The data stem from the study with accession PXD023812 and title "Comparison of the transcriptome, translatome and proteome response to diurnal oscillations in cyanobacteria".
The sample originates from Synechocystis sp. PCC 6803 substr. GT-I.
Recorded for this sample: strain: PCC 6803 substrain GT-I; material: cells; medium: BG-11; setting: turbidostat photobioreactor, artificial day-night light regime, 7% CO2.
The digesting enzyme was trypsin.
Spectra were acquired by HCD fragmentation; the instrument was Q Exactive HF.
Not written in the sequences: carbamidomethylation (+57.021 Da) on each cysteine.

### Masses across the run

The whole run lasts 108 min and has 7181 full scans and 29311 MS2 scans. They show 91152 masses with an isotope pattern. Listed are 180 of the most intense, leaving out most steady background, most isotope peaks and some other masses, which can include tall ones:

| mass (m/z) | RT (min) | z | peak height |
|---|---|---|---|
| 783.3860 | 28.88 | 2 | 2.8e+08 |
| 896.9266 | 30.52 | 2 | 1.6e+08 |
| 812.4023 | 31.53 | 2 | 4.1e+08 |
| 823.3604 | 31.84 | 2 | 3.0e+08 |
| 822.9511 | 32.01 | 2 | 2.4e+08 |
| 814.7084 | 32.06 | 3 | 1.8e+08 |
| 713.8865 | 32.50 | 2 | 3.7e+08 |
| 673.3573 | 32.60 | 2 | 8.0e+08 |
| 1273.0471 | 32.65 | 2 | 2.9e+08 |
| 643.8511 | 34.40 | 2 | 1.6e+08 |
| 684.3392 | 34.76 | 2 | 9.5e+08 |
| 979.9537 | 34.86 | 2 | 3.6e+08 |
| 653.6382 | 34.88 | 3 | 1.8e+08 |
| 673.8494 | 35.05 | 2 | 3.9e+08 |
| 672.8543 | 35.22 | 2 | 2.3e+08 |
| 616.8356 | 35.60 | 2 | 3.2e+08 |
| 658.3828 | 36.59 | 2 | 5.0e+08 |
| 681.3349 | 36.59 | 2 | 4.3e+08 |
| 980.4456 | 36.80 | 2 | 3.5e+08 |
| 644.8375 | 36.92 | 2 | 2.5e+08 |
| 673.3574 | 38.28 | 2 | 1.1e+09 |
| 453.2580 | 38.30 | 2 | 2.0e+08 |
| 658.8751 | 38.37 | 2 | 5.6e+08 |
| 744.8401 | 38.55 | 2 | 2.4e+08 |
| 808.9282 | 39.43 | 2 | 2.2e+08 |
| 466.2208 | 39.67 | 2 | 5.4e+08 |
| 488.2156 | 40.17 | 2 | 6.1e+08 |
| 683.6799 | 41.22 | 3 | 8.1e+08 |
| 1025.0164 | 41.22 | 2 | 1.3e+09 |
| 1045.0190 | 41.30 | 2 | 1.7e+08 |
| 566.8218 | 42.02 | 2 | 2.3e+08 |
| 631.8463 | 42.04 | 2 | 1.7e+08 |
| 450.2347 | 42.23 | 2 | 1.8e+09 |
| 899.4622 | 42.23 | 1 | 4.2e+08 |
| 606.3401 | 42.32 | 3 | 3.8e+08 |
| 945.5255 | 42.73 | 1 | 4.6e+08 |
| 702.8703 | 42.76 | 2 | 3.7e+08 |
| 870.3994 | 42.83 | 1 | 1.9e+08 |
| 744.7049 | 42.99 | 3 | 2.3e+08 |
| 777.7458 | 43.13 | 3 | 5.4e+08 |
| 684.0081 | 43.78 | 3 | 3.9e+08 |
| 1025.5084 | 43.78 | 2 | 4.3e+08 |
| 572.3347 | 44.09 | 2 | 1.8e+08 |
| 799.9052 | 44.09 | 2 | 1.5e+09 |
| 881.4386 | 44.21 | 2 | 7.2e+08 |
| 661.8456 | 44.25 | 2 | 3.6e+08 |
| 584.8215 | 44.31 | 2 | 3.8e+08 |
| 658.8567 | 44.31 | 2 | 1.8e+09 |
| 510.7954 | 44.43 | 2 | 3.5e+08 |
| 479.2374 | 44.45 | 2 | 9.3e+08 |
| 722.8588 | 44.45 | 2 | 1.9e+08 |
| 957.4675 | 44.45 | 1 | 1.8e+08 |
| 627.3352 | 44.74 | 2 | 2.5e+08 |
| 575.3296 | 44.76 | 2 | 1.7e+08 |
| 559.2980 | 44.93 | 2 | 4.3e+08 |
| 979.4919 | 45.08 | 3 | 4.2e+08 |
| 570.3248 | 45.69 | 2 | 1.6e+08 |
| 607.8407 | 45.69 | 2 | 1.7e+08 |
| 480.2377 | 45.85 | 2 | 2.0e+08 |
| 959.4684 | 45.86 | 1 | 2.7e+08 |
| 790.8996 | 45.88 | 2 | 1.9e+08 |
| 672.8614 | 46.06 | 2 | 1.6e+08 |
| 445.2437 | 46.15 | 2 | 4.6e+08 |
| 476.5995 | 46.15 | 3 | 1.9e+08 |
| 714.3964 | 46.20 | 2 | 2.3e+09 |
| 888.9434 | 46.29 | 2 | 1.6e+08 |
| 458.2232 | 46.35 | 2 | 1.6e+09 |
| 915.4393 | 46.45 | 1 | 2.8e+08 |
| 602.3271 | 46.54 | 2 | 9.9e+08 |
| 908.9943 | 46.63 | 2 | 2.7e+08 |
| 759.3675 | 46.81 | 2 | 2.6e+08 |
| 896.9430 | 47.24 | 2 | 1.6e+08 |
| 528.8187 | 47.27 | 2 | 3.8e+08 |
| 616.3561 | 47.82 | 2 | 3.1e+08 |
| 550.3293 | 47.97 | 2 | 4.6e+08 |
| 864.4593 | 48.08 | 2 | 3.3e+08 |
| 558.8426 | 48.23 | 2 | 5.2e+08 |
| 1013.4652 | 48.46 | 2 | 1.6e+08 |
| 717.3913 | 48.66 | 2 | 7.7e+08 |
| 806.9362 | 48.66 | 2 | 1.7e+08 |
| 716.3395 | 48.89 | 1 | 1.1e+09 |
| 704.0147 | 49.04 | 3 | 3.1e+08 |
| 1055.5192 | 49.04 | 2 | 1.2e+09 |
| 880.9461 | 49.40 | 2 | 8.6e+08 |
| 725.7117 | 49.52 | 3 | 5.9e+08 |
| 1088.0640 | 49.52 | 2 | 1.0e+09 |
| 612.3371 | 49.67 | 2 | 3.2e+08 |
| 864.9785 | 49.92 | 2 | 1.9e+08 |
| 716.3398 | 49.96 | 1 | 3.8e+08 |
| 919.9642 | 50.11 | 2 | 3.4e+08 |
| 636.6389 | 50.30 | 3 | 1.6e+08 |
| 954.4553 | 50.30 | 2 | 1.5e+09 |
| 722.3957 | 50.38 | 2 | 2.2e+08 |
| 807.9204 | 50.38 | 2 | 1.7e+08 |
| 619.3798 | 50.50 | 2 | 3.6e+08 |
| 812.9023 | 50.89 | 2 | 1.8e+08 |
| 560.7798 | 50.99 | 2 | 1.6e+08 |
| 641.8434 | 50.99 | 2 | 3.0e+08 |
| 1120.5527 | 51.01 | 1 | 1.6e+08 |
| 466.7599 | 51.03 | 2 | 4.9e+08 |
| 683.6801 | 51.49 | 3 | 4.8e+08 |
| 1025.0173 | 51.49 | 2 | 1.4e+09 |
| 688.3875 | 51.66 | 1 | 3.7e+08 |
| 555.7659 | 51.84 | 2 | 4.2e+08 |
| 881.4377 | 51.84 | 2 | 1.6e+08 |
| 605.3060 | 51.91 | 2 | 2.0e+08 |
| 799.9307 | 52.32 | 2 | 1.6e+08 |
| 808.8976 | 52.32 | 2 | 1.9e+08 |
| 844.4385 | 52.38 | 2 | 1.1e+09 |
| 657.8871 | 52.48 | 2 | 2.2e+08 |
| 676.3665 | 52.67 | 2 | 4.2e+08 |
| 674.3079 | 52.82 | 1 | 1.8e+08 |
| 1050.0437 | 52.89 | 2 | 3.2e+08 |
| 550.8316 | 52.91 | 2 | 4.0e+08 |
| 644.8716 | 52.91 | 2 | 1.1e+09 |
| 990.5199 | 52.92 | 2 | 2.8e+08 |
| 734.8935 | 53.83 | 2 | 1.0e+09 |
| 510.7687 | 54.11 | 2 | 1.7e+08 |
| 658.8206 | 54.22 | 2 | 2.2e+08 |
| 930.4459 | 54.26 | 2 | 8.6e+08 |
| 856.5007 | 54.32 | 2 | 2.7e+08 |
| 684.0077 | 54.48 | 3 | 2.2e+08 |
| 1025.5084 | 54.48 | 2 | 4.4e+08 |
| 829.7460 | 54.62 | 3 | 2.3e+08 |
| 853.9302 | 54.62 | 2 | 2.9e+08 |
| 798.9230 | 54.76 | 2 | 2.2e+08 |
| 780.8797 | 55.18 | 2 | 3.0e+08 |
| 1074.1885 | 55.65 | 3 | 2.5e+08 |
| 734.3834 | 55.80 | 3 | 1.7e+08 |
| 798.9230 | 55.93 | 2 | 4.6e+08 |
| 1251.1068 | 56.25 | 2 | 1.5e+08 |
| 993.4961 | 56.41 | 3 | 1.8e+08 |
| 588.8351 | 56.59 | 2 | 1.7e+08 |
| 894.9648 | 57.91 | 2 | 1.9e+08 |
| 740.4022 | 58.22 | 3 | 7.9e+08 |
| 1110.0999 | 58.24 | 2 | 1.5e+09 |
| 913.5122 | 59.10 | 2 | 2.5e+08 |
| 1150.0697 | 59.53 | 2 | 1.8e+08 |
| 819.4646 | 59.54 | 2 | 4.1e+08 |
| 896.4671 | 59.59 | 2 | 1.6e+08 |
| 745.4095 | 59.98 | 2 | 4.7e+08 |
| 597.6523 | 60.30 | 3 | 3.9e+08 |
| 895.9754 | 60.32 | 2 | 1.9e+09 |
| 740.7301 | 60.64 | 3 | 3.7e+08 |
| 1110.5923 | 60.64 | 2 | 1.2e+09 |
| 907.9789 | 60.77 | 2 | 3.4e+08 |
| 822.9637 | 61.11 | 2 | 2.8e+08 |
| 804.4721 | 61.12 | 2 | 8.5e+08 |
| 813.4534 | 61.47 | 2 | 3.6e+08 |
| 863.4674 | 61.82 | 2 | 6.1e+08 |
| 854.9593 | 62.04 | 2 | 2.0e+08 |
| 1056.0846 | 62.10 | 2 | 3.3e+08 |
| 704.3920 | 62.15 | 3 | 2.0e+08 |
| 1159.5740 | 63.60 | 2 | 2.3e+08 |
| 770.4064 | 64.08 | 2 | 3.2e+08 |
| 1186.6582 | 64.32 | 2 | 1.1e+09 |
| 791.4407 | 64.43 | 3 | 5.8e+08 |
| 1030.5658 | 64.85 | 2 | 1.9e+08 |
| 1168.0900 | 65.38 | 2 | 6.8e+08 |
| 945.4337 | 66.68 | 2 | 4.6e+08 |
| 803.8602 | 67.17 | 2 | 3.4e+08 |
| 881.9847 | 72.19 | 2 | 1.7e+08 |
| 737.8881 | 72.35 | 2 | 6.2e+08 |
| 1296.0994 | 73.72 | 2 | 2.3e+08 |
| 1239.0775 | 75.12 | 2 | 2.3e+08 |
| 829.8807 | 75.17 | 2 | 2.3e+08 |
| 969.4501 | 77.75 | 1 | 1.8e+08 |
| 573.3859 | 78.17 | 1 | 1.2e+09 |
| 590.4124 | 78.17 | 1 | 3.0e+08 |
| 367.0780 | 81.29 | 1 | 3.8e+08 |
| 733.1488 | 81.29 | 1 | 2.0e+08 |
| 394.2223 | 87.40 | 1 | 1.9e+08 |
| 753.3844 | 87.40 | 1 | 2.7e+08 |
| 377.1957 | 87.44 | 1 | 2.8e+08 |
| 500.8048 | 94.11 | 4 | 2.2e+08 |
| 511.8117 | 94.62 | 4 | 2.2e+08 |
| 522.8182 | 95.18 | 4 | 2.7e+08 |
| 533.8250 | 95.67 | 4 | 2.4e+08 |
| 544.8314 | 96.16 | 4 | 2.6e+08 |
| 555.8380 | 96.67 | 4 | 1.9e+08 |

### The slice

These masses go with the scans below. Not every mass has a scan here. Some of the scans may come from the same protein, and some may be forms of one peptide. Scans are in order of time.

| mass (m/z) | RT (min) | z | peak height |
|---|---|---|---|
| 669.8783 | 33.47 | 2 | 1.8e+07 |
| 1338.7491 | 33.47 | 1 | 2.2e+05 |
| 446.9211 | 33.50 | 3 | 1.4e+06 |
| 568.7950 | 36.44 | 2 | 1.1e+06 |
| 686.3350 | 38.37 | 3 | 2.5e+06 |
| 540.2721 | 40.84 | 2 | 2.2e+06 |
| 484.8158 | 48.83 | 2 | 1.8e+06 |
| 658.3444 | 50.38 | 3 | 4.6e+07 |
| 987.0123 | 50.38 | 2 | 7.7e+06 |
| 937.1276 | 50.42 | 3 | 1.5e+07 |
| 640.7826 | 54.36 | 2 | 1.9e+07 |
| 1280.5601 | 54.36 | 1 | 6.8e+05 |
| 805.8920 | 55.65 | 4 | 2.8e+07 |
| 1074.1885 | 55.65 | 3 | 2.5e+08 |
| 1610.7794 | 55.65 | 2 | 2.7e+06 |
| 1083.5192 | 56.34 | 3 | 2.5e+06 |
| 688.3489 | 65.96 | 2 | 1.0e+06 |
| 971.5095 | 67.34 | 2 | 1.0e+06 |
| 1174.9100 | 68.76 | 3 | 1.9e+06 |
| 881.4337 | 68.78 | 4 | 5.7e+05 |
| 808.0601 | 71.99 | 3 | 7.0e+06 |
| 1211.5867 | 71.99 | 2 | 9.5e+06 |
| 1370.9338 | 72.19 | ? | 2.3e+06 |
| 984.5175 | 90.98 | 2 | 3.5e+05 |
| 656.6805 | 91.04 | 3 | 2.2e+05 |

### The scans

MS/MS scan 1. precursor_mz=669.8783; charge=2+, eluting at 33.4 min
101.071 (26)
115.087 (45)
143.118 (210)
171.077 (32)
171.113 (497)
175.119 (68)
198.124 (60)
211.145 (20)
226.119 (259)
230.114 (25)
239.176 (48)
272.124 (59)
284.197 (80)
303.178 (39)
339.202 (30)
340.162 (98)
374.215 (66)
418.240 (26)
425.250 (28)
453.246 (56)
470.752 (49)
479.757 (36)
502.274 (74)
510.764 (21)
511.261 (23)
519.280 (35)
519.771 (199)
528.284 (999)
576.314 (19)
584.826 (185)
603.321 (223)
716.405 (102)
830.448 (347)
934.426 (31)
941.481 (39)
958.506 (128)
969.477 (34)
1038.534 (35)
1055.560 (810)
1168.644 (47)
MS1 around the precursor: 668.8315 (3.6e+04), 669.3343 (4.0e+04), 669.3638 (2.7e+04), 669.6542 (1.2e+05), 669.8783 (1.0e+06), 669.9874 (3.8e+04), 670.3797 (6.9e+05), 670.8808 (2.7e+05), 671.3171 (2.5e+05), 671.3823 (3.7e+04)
Assignments:
  175.12 y1 +R
  303.18 y2 +Q
  374.22 y3 +A
  502.27 y4 +Q
  603.32 y5 +T
  716.41 y6 +L
  830.45 y7 +N
  958.51 y8 +Q
  479.76 y8(2+)
  1055.56 y9 +P
  528.28 y9(2+)
  1168.64 y10 +L
  584.83 y10(2+)
  171.11 b2 +AV
  284.20 b3 +L
  941.48 y8-17
  470.75 y8-18(2+)
  1038.53 y9-17
  519.28 y9-18(2+)
  519.77 y9-17(2+)
  576.31 y10-17(2+)
  143.12 a2
  198.12 internal PQ-28
  211.15 internal LP
  226.12 internal PQ
  230.11 internal TQ
  339.20 internal LPQ
  340.16 internal PQN
  453.25 internal LPQN
  101.07 Imm-Q
Candidate peptides:
1. AVLPQNLTQAQR	99%
Source protein: 6-phosphogluconate dehydrogenase, decarboxylating (gnd, P52208)

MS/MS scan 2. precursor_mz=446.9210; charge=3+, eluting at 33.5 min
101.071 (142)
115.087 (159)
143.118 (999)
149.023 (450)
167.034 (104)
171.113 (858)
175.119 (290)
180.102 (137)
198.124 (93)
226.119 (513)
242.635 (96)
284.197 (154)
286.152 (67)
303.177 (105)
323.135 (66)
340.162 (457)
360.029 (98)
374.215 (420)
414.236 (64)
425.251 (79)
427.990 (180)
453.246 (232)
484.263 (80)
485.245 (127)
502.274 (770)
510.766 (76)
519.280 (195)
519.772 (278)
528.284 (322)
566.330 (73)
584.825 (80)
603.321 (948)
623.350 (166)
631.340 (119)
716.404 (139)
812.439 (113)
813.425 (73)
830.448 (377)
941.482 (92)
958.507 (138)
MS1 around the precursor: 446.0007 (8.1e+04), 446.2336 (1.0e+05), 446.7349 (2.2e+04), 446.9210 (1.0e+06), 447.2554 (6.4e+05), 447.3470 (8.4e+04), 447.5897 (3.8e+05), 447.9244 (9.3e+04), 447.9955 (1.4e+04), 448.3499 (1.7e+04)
Same neutral mass as scan 1, at another charge and at about the same time. Shared peaks include scan 1's y3, y4, y5, y6, y7, y8, y9(2+) and y10(2+).
Assignments:
  175.12 y1 +R
  303.18 y2 +Q
  374.22 y3 +A
  502.27 y4 +Q
  603.32 y5 +T
  716.40 y6 +L
  830.45 y7 +N
  958.51 y8 +Q
  528.28 y9(2+) +P
  584.83 y10(2+) +L
  171.11 b2 +AV
  284.20 b3 +L
  623.35 b6 +PQN
  286.15 y2-17
  484.26 y4-18
  485.25 y4-17
  812.44 y7-18
  813.43 y7-17
  941.48 y8-17
  519.28 y9-18(2+)
  519.77 y9-17(2+)
  143.12 a2
  198.12 internal PQ-28
  226.12 internal PQ
  340.16 internal PQN
  414.24 internal LTQA
  453.25 internal LPQN
  101.07 Imm-Q
Candidate peptides:
1. AVLPQNLTQAQR	99%
Source protein: 6-phosphogluconate dehydrogenase, decarboxylating (gnd, P52208)

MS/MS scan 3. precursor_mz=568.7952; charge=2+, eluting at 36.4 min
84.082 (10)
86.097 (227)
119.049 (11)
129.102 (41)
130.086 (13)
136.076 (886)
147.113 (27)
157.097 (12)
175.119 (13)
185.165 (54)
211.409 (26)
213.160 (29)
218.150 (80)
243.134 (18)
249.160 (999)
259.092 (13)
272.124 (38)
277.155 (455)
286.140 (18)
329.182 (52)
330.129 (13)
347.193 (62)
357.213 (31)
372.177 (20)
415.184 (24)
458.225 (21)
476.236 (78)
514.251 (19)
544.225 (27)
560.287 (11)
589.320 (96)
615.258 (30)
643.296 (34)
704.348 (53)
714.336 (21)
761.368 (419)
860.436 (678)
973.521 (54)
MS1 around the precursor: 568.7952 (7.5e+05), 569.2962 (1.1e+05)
Assignments:
  147.11 y1 +K
  218.15 y2 +A
  347.19 y3 +E
  476.24 y4 +E
  589.32 y5 +I
  704.35 y6 +D
  761.37 y7 +G
  860.44 y8 +V
  973.52 y9 +L
  277.16 b2 +YL
  129.10 y1-18
  130.09 y1-17
  329.18 y3-18
  458.23 y4-18
  249.16 a2
  560.29 parent-17(2+)
  157.10 internal VG
  185.17 internal LV-28
  213.16 internal LV
  243.13 internal IE
  259.09 internal EE
  272.12 internal VGD
  286.14 internal GDI
  330.13 internal EEA
  372.18 internal IEE
  415.18 internal GDIE
  84.08 Imm-K-17
  86.10 Imm-L/I
  136.08 Imm-Y
Candidate peptides:
1. YLVGDIEEAK	99%
Source protein: ATP synthase subunit beta (atpD, P26527)

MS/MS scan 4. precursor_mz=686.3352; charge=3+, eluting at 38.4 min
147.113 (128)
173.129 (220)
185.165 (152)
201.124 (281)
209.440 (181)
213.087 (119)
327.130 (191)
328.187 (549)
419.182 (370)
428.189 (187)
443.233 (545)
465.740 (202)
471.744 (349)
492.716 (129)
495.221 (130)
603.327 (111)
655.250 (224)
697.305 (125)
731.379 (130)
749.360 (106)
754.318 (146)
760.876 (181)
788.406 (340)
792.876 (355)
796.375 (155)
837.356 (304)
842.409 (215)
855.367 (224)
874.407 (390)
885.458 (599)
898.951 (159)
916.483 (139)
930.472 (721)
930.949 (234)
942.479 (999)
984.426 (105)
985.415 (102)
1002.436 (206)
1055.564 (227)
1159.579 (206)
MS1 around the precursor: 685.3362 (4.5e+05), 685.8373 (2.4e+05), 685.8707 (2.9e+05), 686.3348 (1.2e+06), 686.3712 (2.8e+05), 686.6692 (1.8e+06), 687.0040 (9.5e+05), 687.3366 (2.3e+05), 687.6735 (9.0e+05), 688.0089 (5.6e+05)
Assignments:
  147.11 y1 +K
  603.33 y5
  731.38 y7 +GA
  788.41 y8 +G
  885.46 y9 +P
  443.23 y9(2+)
  942.48 y10 +G
  471.74 y10(2+)
  1055.56 y11 +I
  213.09 b2 +PD
  327.13 b3 +N
  495.22 b5 +PA
  655.25 b6 +C
  754.32 b7 +V
  855.37 b8 +T
  1002.44 b9 +F
  837.36 b8-18
  984.43 b9-18
  985.42 b9-17
  173.13 internal VT-28
  201.12 internal VT
Candidate peptides:
1. PDNPACVTFIGPGGAGHYVK	99%
Source protein: 6-phosphogluconate dehydrogenase, decarboxylating (gnd, P52208)

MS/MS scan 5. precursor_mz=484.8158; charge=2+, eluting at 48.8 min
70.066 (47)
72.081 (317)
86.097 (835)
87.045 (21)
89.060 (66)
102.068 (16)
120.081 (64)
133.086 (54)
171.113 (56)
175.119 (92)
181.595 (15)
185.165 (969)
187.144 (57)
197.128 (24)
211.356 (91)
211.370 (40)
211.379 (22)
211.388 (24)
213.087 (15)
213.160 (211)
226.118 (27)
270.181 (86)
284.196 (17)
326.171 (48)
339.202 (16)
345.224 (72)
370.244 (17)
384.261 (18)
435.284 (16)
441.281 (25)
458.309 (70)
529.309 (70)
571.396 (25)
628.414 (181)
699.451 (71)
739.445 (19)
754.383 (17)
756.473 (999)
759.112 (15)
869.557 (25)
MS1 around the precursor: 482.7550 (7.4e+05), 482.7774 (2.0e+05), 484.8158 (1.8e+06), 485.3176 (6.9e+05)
Assignments: no ion series assigned
Candidate peptides: no reliable match

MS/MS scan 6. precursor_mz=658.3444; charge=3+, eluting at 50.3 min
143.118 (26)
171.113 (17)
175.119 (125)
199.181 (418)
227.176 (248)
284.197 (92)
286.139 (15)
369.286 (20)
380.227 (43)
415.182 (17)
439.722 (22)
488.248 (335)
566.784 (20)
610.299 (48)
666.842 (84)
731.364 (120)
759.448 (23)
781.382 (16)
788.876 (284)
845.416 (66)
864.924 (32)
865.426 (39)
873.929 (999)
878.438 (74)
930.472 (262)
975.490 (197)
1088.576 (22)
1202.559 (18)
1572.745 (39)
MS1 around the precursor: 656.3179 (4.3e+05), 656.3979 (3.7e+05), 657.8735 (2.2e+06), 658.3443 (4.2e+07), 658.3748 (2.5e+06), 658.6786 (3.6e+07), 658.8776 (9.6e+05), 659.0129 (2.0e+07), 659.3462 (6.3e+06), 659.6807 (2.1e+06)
Assignments:
  175.12 y1 +R
  759.45 y6
  380.23 y6(2+)
  566.78 y9(2+) +EED
  610.30 y10(2+) +S
  666.84 y11(2+) +L
  731.36 y12(2+) +E
  788.88 y13(2+) +D
  845.42 y14(2+) +L
  873.93 y15(2+) +G
  930.47 y16(2+) +L
  227.18 b2 +IL
  284.20 b3 +G
  1202.56 y10-17
  864.92 y15-18(2+)
  199.18 a2
  143.12 internal LG-28
  171.11 internal LG
  286.14 internal GLD
  415.18 internal GLDE
  865.43 y15-18(2+) isotope
Candidate peptides:
1. ILGLDELSEEDRLTVDR	99%
Source protein: ATP synthase subunit beta (atpD, P26527)

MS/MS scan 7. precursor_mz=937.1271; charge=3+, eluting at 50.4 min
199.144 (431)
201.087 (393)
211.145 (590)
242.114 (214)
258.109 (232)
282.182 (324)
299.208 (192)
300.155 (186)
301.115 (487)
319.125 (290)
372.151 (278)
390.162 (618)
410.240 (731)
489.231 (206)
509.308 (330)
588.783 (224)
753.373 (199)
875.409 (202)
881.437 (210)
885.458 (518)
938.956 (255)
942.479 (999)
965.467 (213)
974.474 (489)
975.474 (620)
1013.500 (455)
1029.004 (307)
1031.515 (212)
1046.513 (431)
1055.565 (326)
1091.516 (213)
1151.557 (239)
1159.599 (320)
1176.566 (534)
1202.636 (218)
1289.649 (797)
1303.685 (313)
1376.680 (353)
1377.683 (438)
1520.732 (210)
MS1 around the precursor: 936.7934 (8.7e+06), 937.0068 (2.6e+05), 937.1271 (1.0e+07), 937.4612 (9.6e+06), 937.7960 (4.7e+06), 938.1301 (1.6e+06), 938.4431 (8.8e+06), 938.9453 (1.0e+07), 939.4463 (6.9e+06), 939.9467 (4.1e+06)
Assignments:
  885.46 y9
  942.48 y10 +G
  1055.57 y11 +I
  1202.64 y12 +F
  1303.69 y13 +T
  1029.00 y20(2+)
  211.15 b2 +[Delta:H(2)C(2)]-IA
  282.18 b3 +A
  410.24 b4 +Q
  509.31 b5 +V
  753.37 b7 +ED
  965.47 b9 +PD
  1176.57 b11 +NP
Candidate peptides:
1. [Delta:H(2)C(2)]-IAAQVEDPDNPACVTFIGPGGAGHYVK	40%
2. something else	60%
Source protein: 6-phosphogluconate dehydrogenase, decarboxylating (gnd, P52208), if the peptide is right

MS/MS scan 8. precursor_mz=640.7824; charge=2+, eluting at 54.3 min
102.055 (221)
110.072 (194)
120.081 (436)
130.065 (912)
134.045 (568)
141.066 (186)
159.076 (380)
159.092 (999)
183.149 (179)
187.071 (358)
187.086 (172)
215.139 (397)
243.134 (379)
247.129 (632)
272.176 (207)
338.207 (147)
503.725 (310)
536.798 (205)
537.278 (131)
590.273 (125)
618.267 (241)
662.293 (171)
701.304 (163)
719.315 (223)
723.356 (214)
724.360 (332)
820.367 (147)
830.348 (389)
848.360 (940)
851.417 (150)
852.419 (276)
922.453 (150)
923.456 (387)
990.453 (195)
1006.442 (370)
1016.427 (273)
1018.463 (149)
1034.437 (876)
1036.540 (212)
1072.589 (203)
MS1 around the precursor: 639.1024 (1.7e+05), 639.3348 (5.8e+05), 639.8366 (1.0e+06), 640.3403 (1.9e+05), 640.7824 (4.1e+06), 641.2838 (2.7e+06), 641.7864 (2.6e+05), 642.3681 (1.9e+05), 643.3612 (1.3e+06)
Assignments:
  134.05 y1 +D
  247.13 y2 +L
  187.07 b2 +GE
  618.27 b5 +FFH
  719.32 b6 +T
  848.36 b7 +E
  1034.44 b8 +W
  701.30 b6-18
  830.35 b7-18
  1016.43 b8-18
  159.08 a2
  590.27 a5
  820.37 a7
  1006.44 a8
  102.06 Imm-E
  110.07 Imm-H
  120.08 Imm-F
  159.09 Imm-W
Candidate peptides:
1. GEFFHTEWLD	99%
Source protein: 6-phosphogluconate dehydrogenase, decarboxylating (gnd, P52208)

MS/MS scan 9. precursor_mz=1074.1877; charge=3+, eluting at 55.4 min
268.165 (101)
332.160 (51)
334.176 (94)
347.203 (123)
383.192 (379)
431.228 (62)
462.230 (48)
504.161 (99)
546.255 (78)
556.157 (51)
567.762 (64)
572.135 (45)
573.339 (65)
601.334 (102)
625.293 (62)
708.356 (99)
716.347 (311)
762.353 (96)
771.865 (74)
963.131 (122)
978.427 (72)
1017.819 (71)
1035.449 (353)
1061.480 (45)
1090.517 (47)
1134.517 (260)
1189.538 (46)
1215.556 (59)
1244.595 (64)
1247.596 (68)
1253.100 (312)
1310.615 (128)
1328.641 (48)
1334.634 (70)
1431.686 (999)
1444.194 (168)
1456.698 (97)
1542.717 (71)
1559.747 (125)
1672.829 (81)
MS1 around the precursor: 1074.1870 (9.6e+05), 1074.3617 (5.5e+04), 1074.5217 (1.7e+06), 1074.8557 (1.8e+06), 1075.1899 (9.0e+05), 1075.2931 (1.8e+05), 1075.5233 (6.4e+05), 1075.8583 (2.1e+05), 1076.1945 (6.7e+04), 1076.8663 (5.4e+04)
Assignments:
  347.20 y3 +TAR
  462.23 y4 +D
  625.29 y5 +Y
  762.35 y6 +H
  978.43 y8 +SE
  1035.45 y9 +G
  1134.52 y10 +V
  567.76 y10(2+)
  1247.60 y11 +I
  1334.63 y12 +S
  1431.69 y13 +P
  1559.75 y14 +Q
  1672.83 y15 +L
  1090.52 y20(2+)
  1253.10 y23(2+) +PLD
  1310.62 y24(2+) +D
  1444.19 y27(2+) +PAV
  963.13 y27(3+)
  334.18 b3 +GIY
  431.23 b4 +P
  601.33 b6 +AV
  1542.72 y14-17
  771.87 y14-17(2+)
  1244.60 y23-17(2+)
  573.34 a6
  268.17 internal PAV
  332.16 internal YPA
  383.19 internal PAVD
Candidate peptides:
1. GIYPAVDPLDSTSTMLQPSIVGSEHYDTAR	99%
Source protein: ATP synthase subunit beta (atpD, P26527)

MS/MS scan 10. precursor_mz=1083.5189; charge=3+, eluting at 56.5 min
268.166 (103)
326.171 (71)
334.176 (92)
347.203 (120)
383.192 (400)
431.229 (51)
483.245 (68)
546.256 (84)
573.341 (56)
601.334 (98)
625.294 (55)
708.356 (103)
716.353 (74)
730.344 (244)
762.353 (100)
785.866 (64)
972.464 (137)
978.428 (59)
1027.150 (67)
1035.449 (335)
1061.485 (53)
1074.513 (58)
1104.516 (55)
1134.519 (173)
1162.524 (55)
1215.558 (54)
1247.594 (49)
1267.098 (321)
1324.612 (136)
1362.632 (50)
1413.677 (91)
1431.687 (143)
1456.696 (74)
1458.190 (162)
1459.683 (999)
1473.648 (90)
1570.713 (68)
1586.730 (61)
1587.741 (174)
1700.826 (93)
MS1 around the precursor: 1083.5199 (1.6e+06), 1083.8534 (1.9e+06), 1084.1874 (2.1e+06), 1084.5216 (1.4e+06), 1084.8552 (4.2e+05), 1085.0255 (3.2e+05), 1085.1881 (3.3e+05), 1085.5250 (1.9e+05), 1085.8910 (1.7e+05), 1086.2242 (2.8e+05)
Compared with scan 9, the neutral mass is about 27.99 Da heavier. Shared peaks include scan 9's b6, y3, y5, y6, y8, y9, y10 and y11. Moved by the same mass, divided by the ion's charge: scan 9's y12 to 1362.63, y13 to 1459.68, y14 to 1587.74, y15 to 1700.83, y20(2+) to 1104.52.
Assignments:
  347.20 y3 +TAR
  625.29 y5 +YD
  762.35 y6 +H
  978.43 y8 +SE
  1035.45 y9 +G
  1134.52 y10 +V
  1247.59 y11 +I
  1362.63 y12 +S[Formyl]
  1459.68 y13 +P
  730.34 y13(2+)
  1587.74 y14 +Q
  1700.83 y15 +L
  1104.52 y20(2+)
  1267.10 y23(2+) +PLD
  1324.61 y24(2+) +D
  1458.19 y27(2+) +PAV
  972.46 y27(3+)
  334.18 b3 +GIY
  431.23 b4 +P
  601.33 b6 +AV
  1570.71 y14-17
  785.87 y14-17(2+)
  573.34 a6
  268.17 internal PAV
  326.17 internal DPL
  383.19 internal PAVD
Candidate peptides:
1. GIYPAVDPLDSTSTMLQPS[Formyl]IVGSEHYDTAR	90%
Source protein: ATP synthase subunit beta (atpD, P26527)

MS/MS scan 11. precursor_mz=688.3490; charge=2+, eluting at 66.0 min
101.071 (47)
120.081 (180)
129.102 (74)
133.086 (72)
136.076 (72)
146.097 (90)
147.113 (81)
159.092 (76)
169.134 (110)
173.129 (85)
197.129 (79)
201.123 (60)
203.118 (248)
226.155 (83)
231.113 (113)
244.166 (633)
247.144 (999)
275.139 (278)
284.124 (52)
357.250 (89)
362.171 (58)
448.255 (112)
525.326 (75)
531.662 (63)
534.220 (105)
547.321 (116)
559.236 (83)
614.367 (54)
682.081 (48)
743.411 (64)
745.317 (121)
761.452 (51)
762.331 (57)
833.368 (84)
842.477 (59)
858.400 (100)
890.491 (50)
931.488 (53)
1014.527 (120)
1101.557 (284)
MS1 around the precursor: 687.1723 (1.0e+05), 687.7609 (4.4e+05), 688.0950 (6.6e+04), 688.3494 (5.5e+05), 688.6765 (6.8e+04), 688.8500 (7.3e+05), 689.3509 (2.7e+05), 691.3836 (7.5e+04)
Assignments:
  147.11 y1 +K
  244.17 y2 +P
  357.25 y3 +I
  614.37 y5 +AW
  743.41 y6 +E
  842.48 y7 +V
  1014.53 y9 +GD
  1101.56 y10 +S
  275.14 b2 +[Delta:H(2)C(2)]-TF
  362.17 b3 +S
  534.22 b5 +GD
  762.33 b7 +VE
  833.37 b8 +A
  129.10 y1-18
  226.16 y2-18
  247.14 a2
  120.08 Imm-F
  159.09 Imm-W
Candidate peptides:
1. [Delta:H(2)C(2)]-TFSGDVEAWIPK	80%
2. something else	20%
Source protein: 6-phosphogluconate dehydrogenase, decarboxylating (gnd, P52208), if the peptide is right

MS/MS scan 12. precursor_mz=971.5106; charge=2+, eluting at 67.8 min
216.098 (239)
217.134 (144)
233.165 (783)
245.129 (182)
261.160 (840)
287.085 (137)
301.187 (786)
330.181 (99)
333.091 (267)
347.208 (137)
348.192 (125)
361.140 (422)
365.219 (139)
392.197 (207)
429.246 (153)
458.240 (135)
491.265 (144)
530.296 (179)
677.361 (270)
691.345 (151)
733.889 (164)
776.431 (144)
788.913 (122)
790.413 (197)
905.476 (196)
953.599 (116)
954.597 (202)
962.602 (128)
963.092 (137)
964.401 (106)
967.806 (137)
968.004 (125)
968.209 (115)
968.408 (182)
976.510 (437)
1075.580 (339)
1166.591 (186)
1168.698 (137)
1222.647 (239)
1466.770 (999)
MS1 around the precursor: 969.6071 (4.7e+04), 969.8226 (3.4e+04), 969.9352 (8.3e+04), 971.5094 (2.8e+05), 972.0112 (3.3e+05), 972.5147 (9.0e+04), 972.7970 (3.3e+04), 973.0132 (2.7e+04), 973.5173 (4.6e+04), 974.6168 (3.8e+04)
Assignments:
  301.19 y3 +PGK
  429.25 y5 +GA
  530.30 y6 +T
  677.36 y7 +F
  776.43 y8 +V
  905.48 y9 +E
  976.51 y10 +A
  1075.58 y11 +V
  1222.65 y12 +F
  1466.77 y14 +PF
  733.89 y14(2+)
  261.16 b2 +FL
  348.19 b3 +S
  1166.59 b10
  788.91 y15-18(2+)
  330.18 b3-18
  458.24 b4-18
  233.17 a2
  216.10 internal SQ
  217.13 internal PF-28
  245.13 internal PF
  392.20 internal PFF
  491.27 internal PFFV
  691.35 internal PFFVAE
Candidate peptides:
1. FLSQPFFVAEVFTGAPGK	99%
Source protein: ATP synthase subunit beta (atpD, P26527)

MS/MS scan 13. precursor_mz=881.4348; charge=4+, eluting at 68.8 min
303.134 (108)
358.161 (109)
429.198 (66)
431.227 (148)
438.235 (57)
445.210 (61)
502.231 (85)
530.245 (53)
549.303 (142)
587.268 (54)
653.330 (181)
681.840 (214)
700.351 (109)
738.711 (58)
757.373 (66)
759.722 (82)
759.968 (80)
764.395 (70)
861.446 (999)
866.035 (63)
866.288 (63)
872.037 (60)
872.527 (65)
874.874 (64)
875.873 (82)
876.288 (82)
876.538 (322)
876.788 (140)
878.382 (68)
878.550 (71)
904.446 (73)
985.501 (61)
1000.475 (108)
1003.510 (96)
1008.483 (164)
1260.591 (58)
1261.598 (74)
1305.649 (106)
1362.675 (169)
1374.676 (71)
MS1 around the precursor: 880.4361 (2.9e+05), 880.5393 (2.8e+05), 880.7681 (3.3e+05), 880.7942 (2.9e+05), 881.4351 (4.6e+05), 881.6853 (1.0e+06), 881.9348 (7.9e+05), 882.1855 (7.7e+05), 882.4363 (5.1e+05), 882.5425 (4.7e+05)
Assignments:
  549.30 y5
  764.40 y8 +GGT
  861.45 y9 +P
  431.23 y9(2+)
  1008.48 y10 +M[Oxidation]
  1305.65 y13 +PSL
  653.33 y13(2+)
  1362.68 y14 +G
  681.84 y14(2+)
  358.16 b3 +DLE
  429.20 b4 +A
  530.25 b5 +T
  587.27 b6 +G
  700.35 b7 +L
  757.37 b8 +G
  904.45 b9 +F
  1003.51 b10 +V
  1374.68 y29-18(2+)
  985.50 b10-18
  445.21 internal PSLM[Oxidation]
Candidate peptides:
1. DLEATGLGFVGMGVSGGEEGALLGPSLM[Oxidation]PGGTPAAYK	90%
Source protein: 6-phosphogluconate dehydrogenase, decarboxylating (gnd, P52208)

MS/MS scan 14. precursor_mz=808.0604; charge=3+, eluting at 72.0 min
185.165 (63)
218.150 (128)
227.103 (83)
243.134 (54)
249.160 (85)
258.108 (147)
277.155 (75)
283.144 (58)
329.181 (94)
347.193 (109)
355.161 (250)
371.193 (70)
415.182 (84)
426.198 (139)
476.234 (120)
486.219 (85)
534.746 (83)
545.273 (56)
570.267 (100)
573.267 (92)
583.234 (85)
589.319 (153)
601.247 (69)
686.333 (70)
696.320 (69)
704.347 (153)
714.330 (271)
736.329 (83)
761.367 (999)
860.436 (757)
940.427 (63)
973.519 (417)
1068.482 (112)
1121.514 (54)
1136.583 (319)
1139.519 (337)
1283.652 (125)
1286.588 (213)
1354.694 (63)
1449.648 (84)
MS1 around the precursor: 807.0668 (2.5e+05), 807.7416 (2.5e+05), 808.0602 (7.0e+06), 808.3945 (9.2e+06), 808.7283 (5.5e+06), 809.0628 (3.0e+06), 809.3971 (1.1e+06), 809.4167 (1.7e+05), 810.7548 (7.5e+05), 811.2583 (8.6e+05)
Relative to scan 3, this peptide measures about 1285.58 Da heavier. Shared peaks include that scan's y2, y3, y4, y5, y6, y7, y8 and y9.
Assignments:
  218.15 y2 +AK
  347.19 y3 +E
  476.23 y4 +E
  589.32 y5 +I
  704.35 y6 +D
  761.37 y7 +G
  860.44 y8 +V
  973.52 y9 +L
  1136.58 y10 +Y
  1283.65 y11 +F
  1354.69 y12 +A
  258.11 b3 +AGE
  371.19 b4 +L
  486.22 b5 +D
  601.25 b6 +D
  714.33 b7 +L
  940.43 b9 +PE
  1068.48 b10 +Q
  1139.52 b11 +A
  1286.59 b12 +F
  1449.65 b13 +Y
  329.18 y3-18
  686.33 y6-18
  583.23 b6-18
  696.32 b7-18
  1121.51 b11-18
  227.10 internal PE
  243.13 internal EL
  249.16 internal YL-28
  277.16 internal YL
  355.16 internal PEQ
  415.18 internal GELD
  426.20 internal PEQA
  573.27 internal PEQAF
  736.33 internal PEQAFY
Candidate peptides:
1. AGELDDLPEQAFYLVGDIEEAK	99%
Source protein: ATP synthase subunit beta (atpD, P26527)

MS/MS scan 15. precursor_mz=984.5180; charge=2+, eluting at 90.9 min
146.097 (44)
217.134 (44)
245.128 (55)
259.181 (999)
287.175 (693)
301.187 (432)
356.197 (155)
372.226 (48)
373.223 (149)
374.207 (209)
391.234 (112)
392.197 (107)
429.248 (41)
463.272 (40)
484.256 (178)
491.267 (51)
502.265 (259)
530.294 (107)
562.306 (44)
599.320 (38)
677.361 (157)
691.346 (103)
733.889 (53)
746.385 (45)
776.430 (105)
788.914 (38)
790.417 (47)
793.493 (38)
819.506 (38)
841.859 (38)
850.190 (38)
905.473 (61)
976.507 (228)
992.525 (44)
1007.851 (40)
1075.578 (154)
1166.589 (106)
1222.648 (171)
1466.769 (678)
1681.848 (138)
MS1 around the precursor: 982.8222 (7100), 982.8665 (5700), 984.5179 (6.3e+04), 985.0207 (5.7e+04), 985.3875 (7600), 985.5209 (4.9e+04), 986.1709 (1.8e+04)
Compared with scan 12, the neutral mass is about 26.01 Da heavier. Recurring here: scan 12's y7, y8, y9, y10, y11, y12, y14 and y14(2+). Moved by the same mass: that scan's b2 to 287.18, b3 to 374.21.
Assignments:
  301.19 y3 +PGK
  372.23 y4 +A
  429.25 y5 +G
  530.29 y6 +T
  677.36 y7 +F
  776.43 y8 +V
  905.47 y9 +E
  976.51 y10 +A
  1075.58 y11 +V
  1222.65 y12 +F
  1466.77 y14 +PF
  733.89 y14(2+)
  1681.85 y16 +SQ
  287.18 b2 +[Delta:H(2)C(2)]-FL
  374.21 b3 +S
  502.27 b4 +Q
  599.32 b5 +P
  746.39 b6 +F
  992.53 b8 +FV
  788.91 y15-18(2+)
  356.20 b3-18
  484.26 b4-18
  146.10 a1
  259.18 a2
  217.13 internal PF-28
  245.13 internal PF
  392.20 internal PFF
  491.27 internal PFFV
  562.31 internal PFFVA
  691.35 internal PFFVAE
Candidate peptides:
1. [Delta:H(2)C(2)]-FLSQPFFVAEVFTGAPGK	85%
2. something else	15%
Source protein: ATP synthase subunit beta (atpD, P26527)

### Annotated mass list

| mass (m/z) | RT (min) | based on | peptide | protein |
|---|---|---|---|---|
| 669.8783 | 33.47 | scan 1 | AVLPQNLTQAQR | gnd |
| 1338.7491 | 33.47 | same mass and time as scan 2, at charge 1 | AVLPQNLTQAQR | gnd |
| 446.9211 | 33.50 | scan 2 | AVLPQNLTQAQR | gnd |
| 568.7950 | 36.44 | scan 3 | YLVGDIEEAK | atpD |
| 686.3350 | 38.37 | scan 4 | PDNPACVTFIGPGGAGHYVK | gnd |
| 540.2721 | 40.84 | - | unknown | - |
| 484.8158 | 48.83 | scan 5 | unknown | - |
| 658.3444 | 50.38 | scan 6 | ILGLDELSEEDRLTVDR | atpD |
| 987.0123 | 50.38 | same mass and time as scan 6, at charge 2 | ILGLDELSEEDRLTVDR | atpD |
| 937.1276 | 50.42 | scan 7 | [Delta:H(2)C(2)]-IAAQVEDPDNPACVTFIGPGGAGHYVK (only a guess) | gnd, if the peptide is right |
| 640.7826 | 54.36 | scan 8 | GEFFHTEWLD | gnd |
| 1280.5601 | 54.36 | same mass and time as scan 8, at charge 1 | GEFFHTEWLD | gnd |
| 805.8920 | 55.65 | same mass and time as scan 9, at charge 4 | GIYPAVDPLDSTSTMLQPSIVGSEHYDTAR | atpD |
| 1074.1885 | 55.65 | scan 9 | GIYPAVDPLDSTSTMLQPSIVGSEHYDTAR | atpD |
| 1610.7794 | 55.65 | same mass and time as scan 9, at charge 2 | GIYPAVDPLDSTSTMLQPSIVGSEHYDTAR | atpD |
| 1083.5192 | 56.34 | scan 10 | GIYPAVDPLDSTSTMLQPS[Formyl]IVGSEHYDTAR | atpD |
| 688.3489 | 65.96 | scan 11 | [Delta:H(2)C(2)]-TFSGDVEAWIPK (uncertain) | gnd, if the peptide is right |
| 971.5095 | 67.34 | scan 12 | FLSQPFFVAEVFTGAPGK | atpD |
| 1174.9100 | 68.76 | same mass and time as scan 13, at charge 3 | DLEATGLGFVGMGVSGGEEGALLGPSLM[Oxidation]PGGTPAAYK | gnd |
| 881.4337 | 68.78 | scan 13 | DLEATGLGFVGMGVSGGEEGALLGPSLM[Oxidation]PGGTPAAYK | gnd |
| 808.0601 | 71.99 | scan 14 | AGELDDLPEQAFYLVGDIEEAK | atpD |
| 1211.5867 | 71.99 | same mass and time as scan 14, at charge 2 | AGELDDLPEQAFYLVGDIEEAK | atpD |
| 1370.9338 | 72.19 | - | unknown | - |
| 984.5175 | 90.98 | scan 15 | [Delta:H(2)C(2)]-FLSQPFFVAEVFTGAPGK | atpD |
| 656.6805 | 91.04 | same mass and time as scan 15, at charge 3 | [Delta:H(2)C(2)]-FLSQPFFVAEVFTGAPGK | atpD |

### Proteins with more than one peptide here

- Scans 1, 2, 4, 8 and 13: 4 peptides of 6-phosphogluconate dehydrogenase, decarboxylating (gnd, P52208). These scans cover residues 122-158, 174-193, 446-457 and 473-482 of its 482 residues. Scans 7 and 11 may belong here too.
- Scans 3, 6, 9, 10, 12, 14 and 15: 5 peptides of ATP synthase subunit beta (atpD, P26527). These scans cover residues 350-379, 397-413, 420-437 and 453-474 of its 483 residues.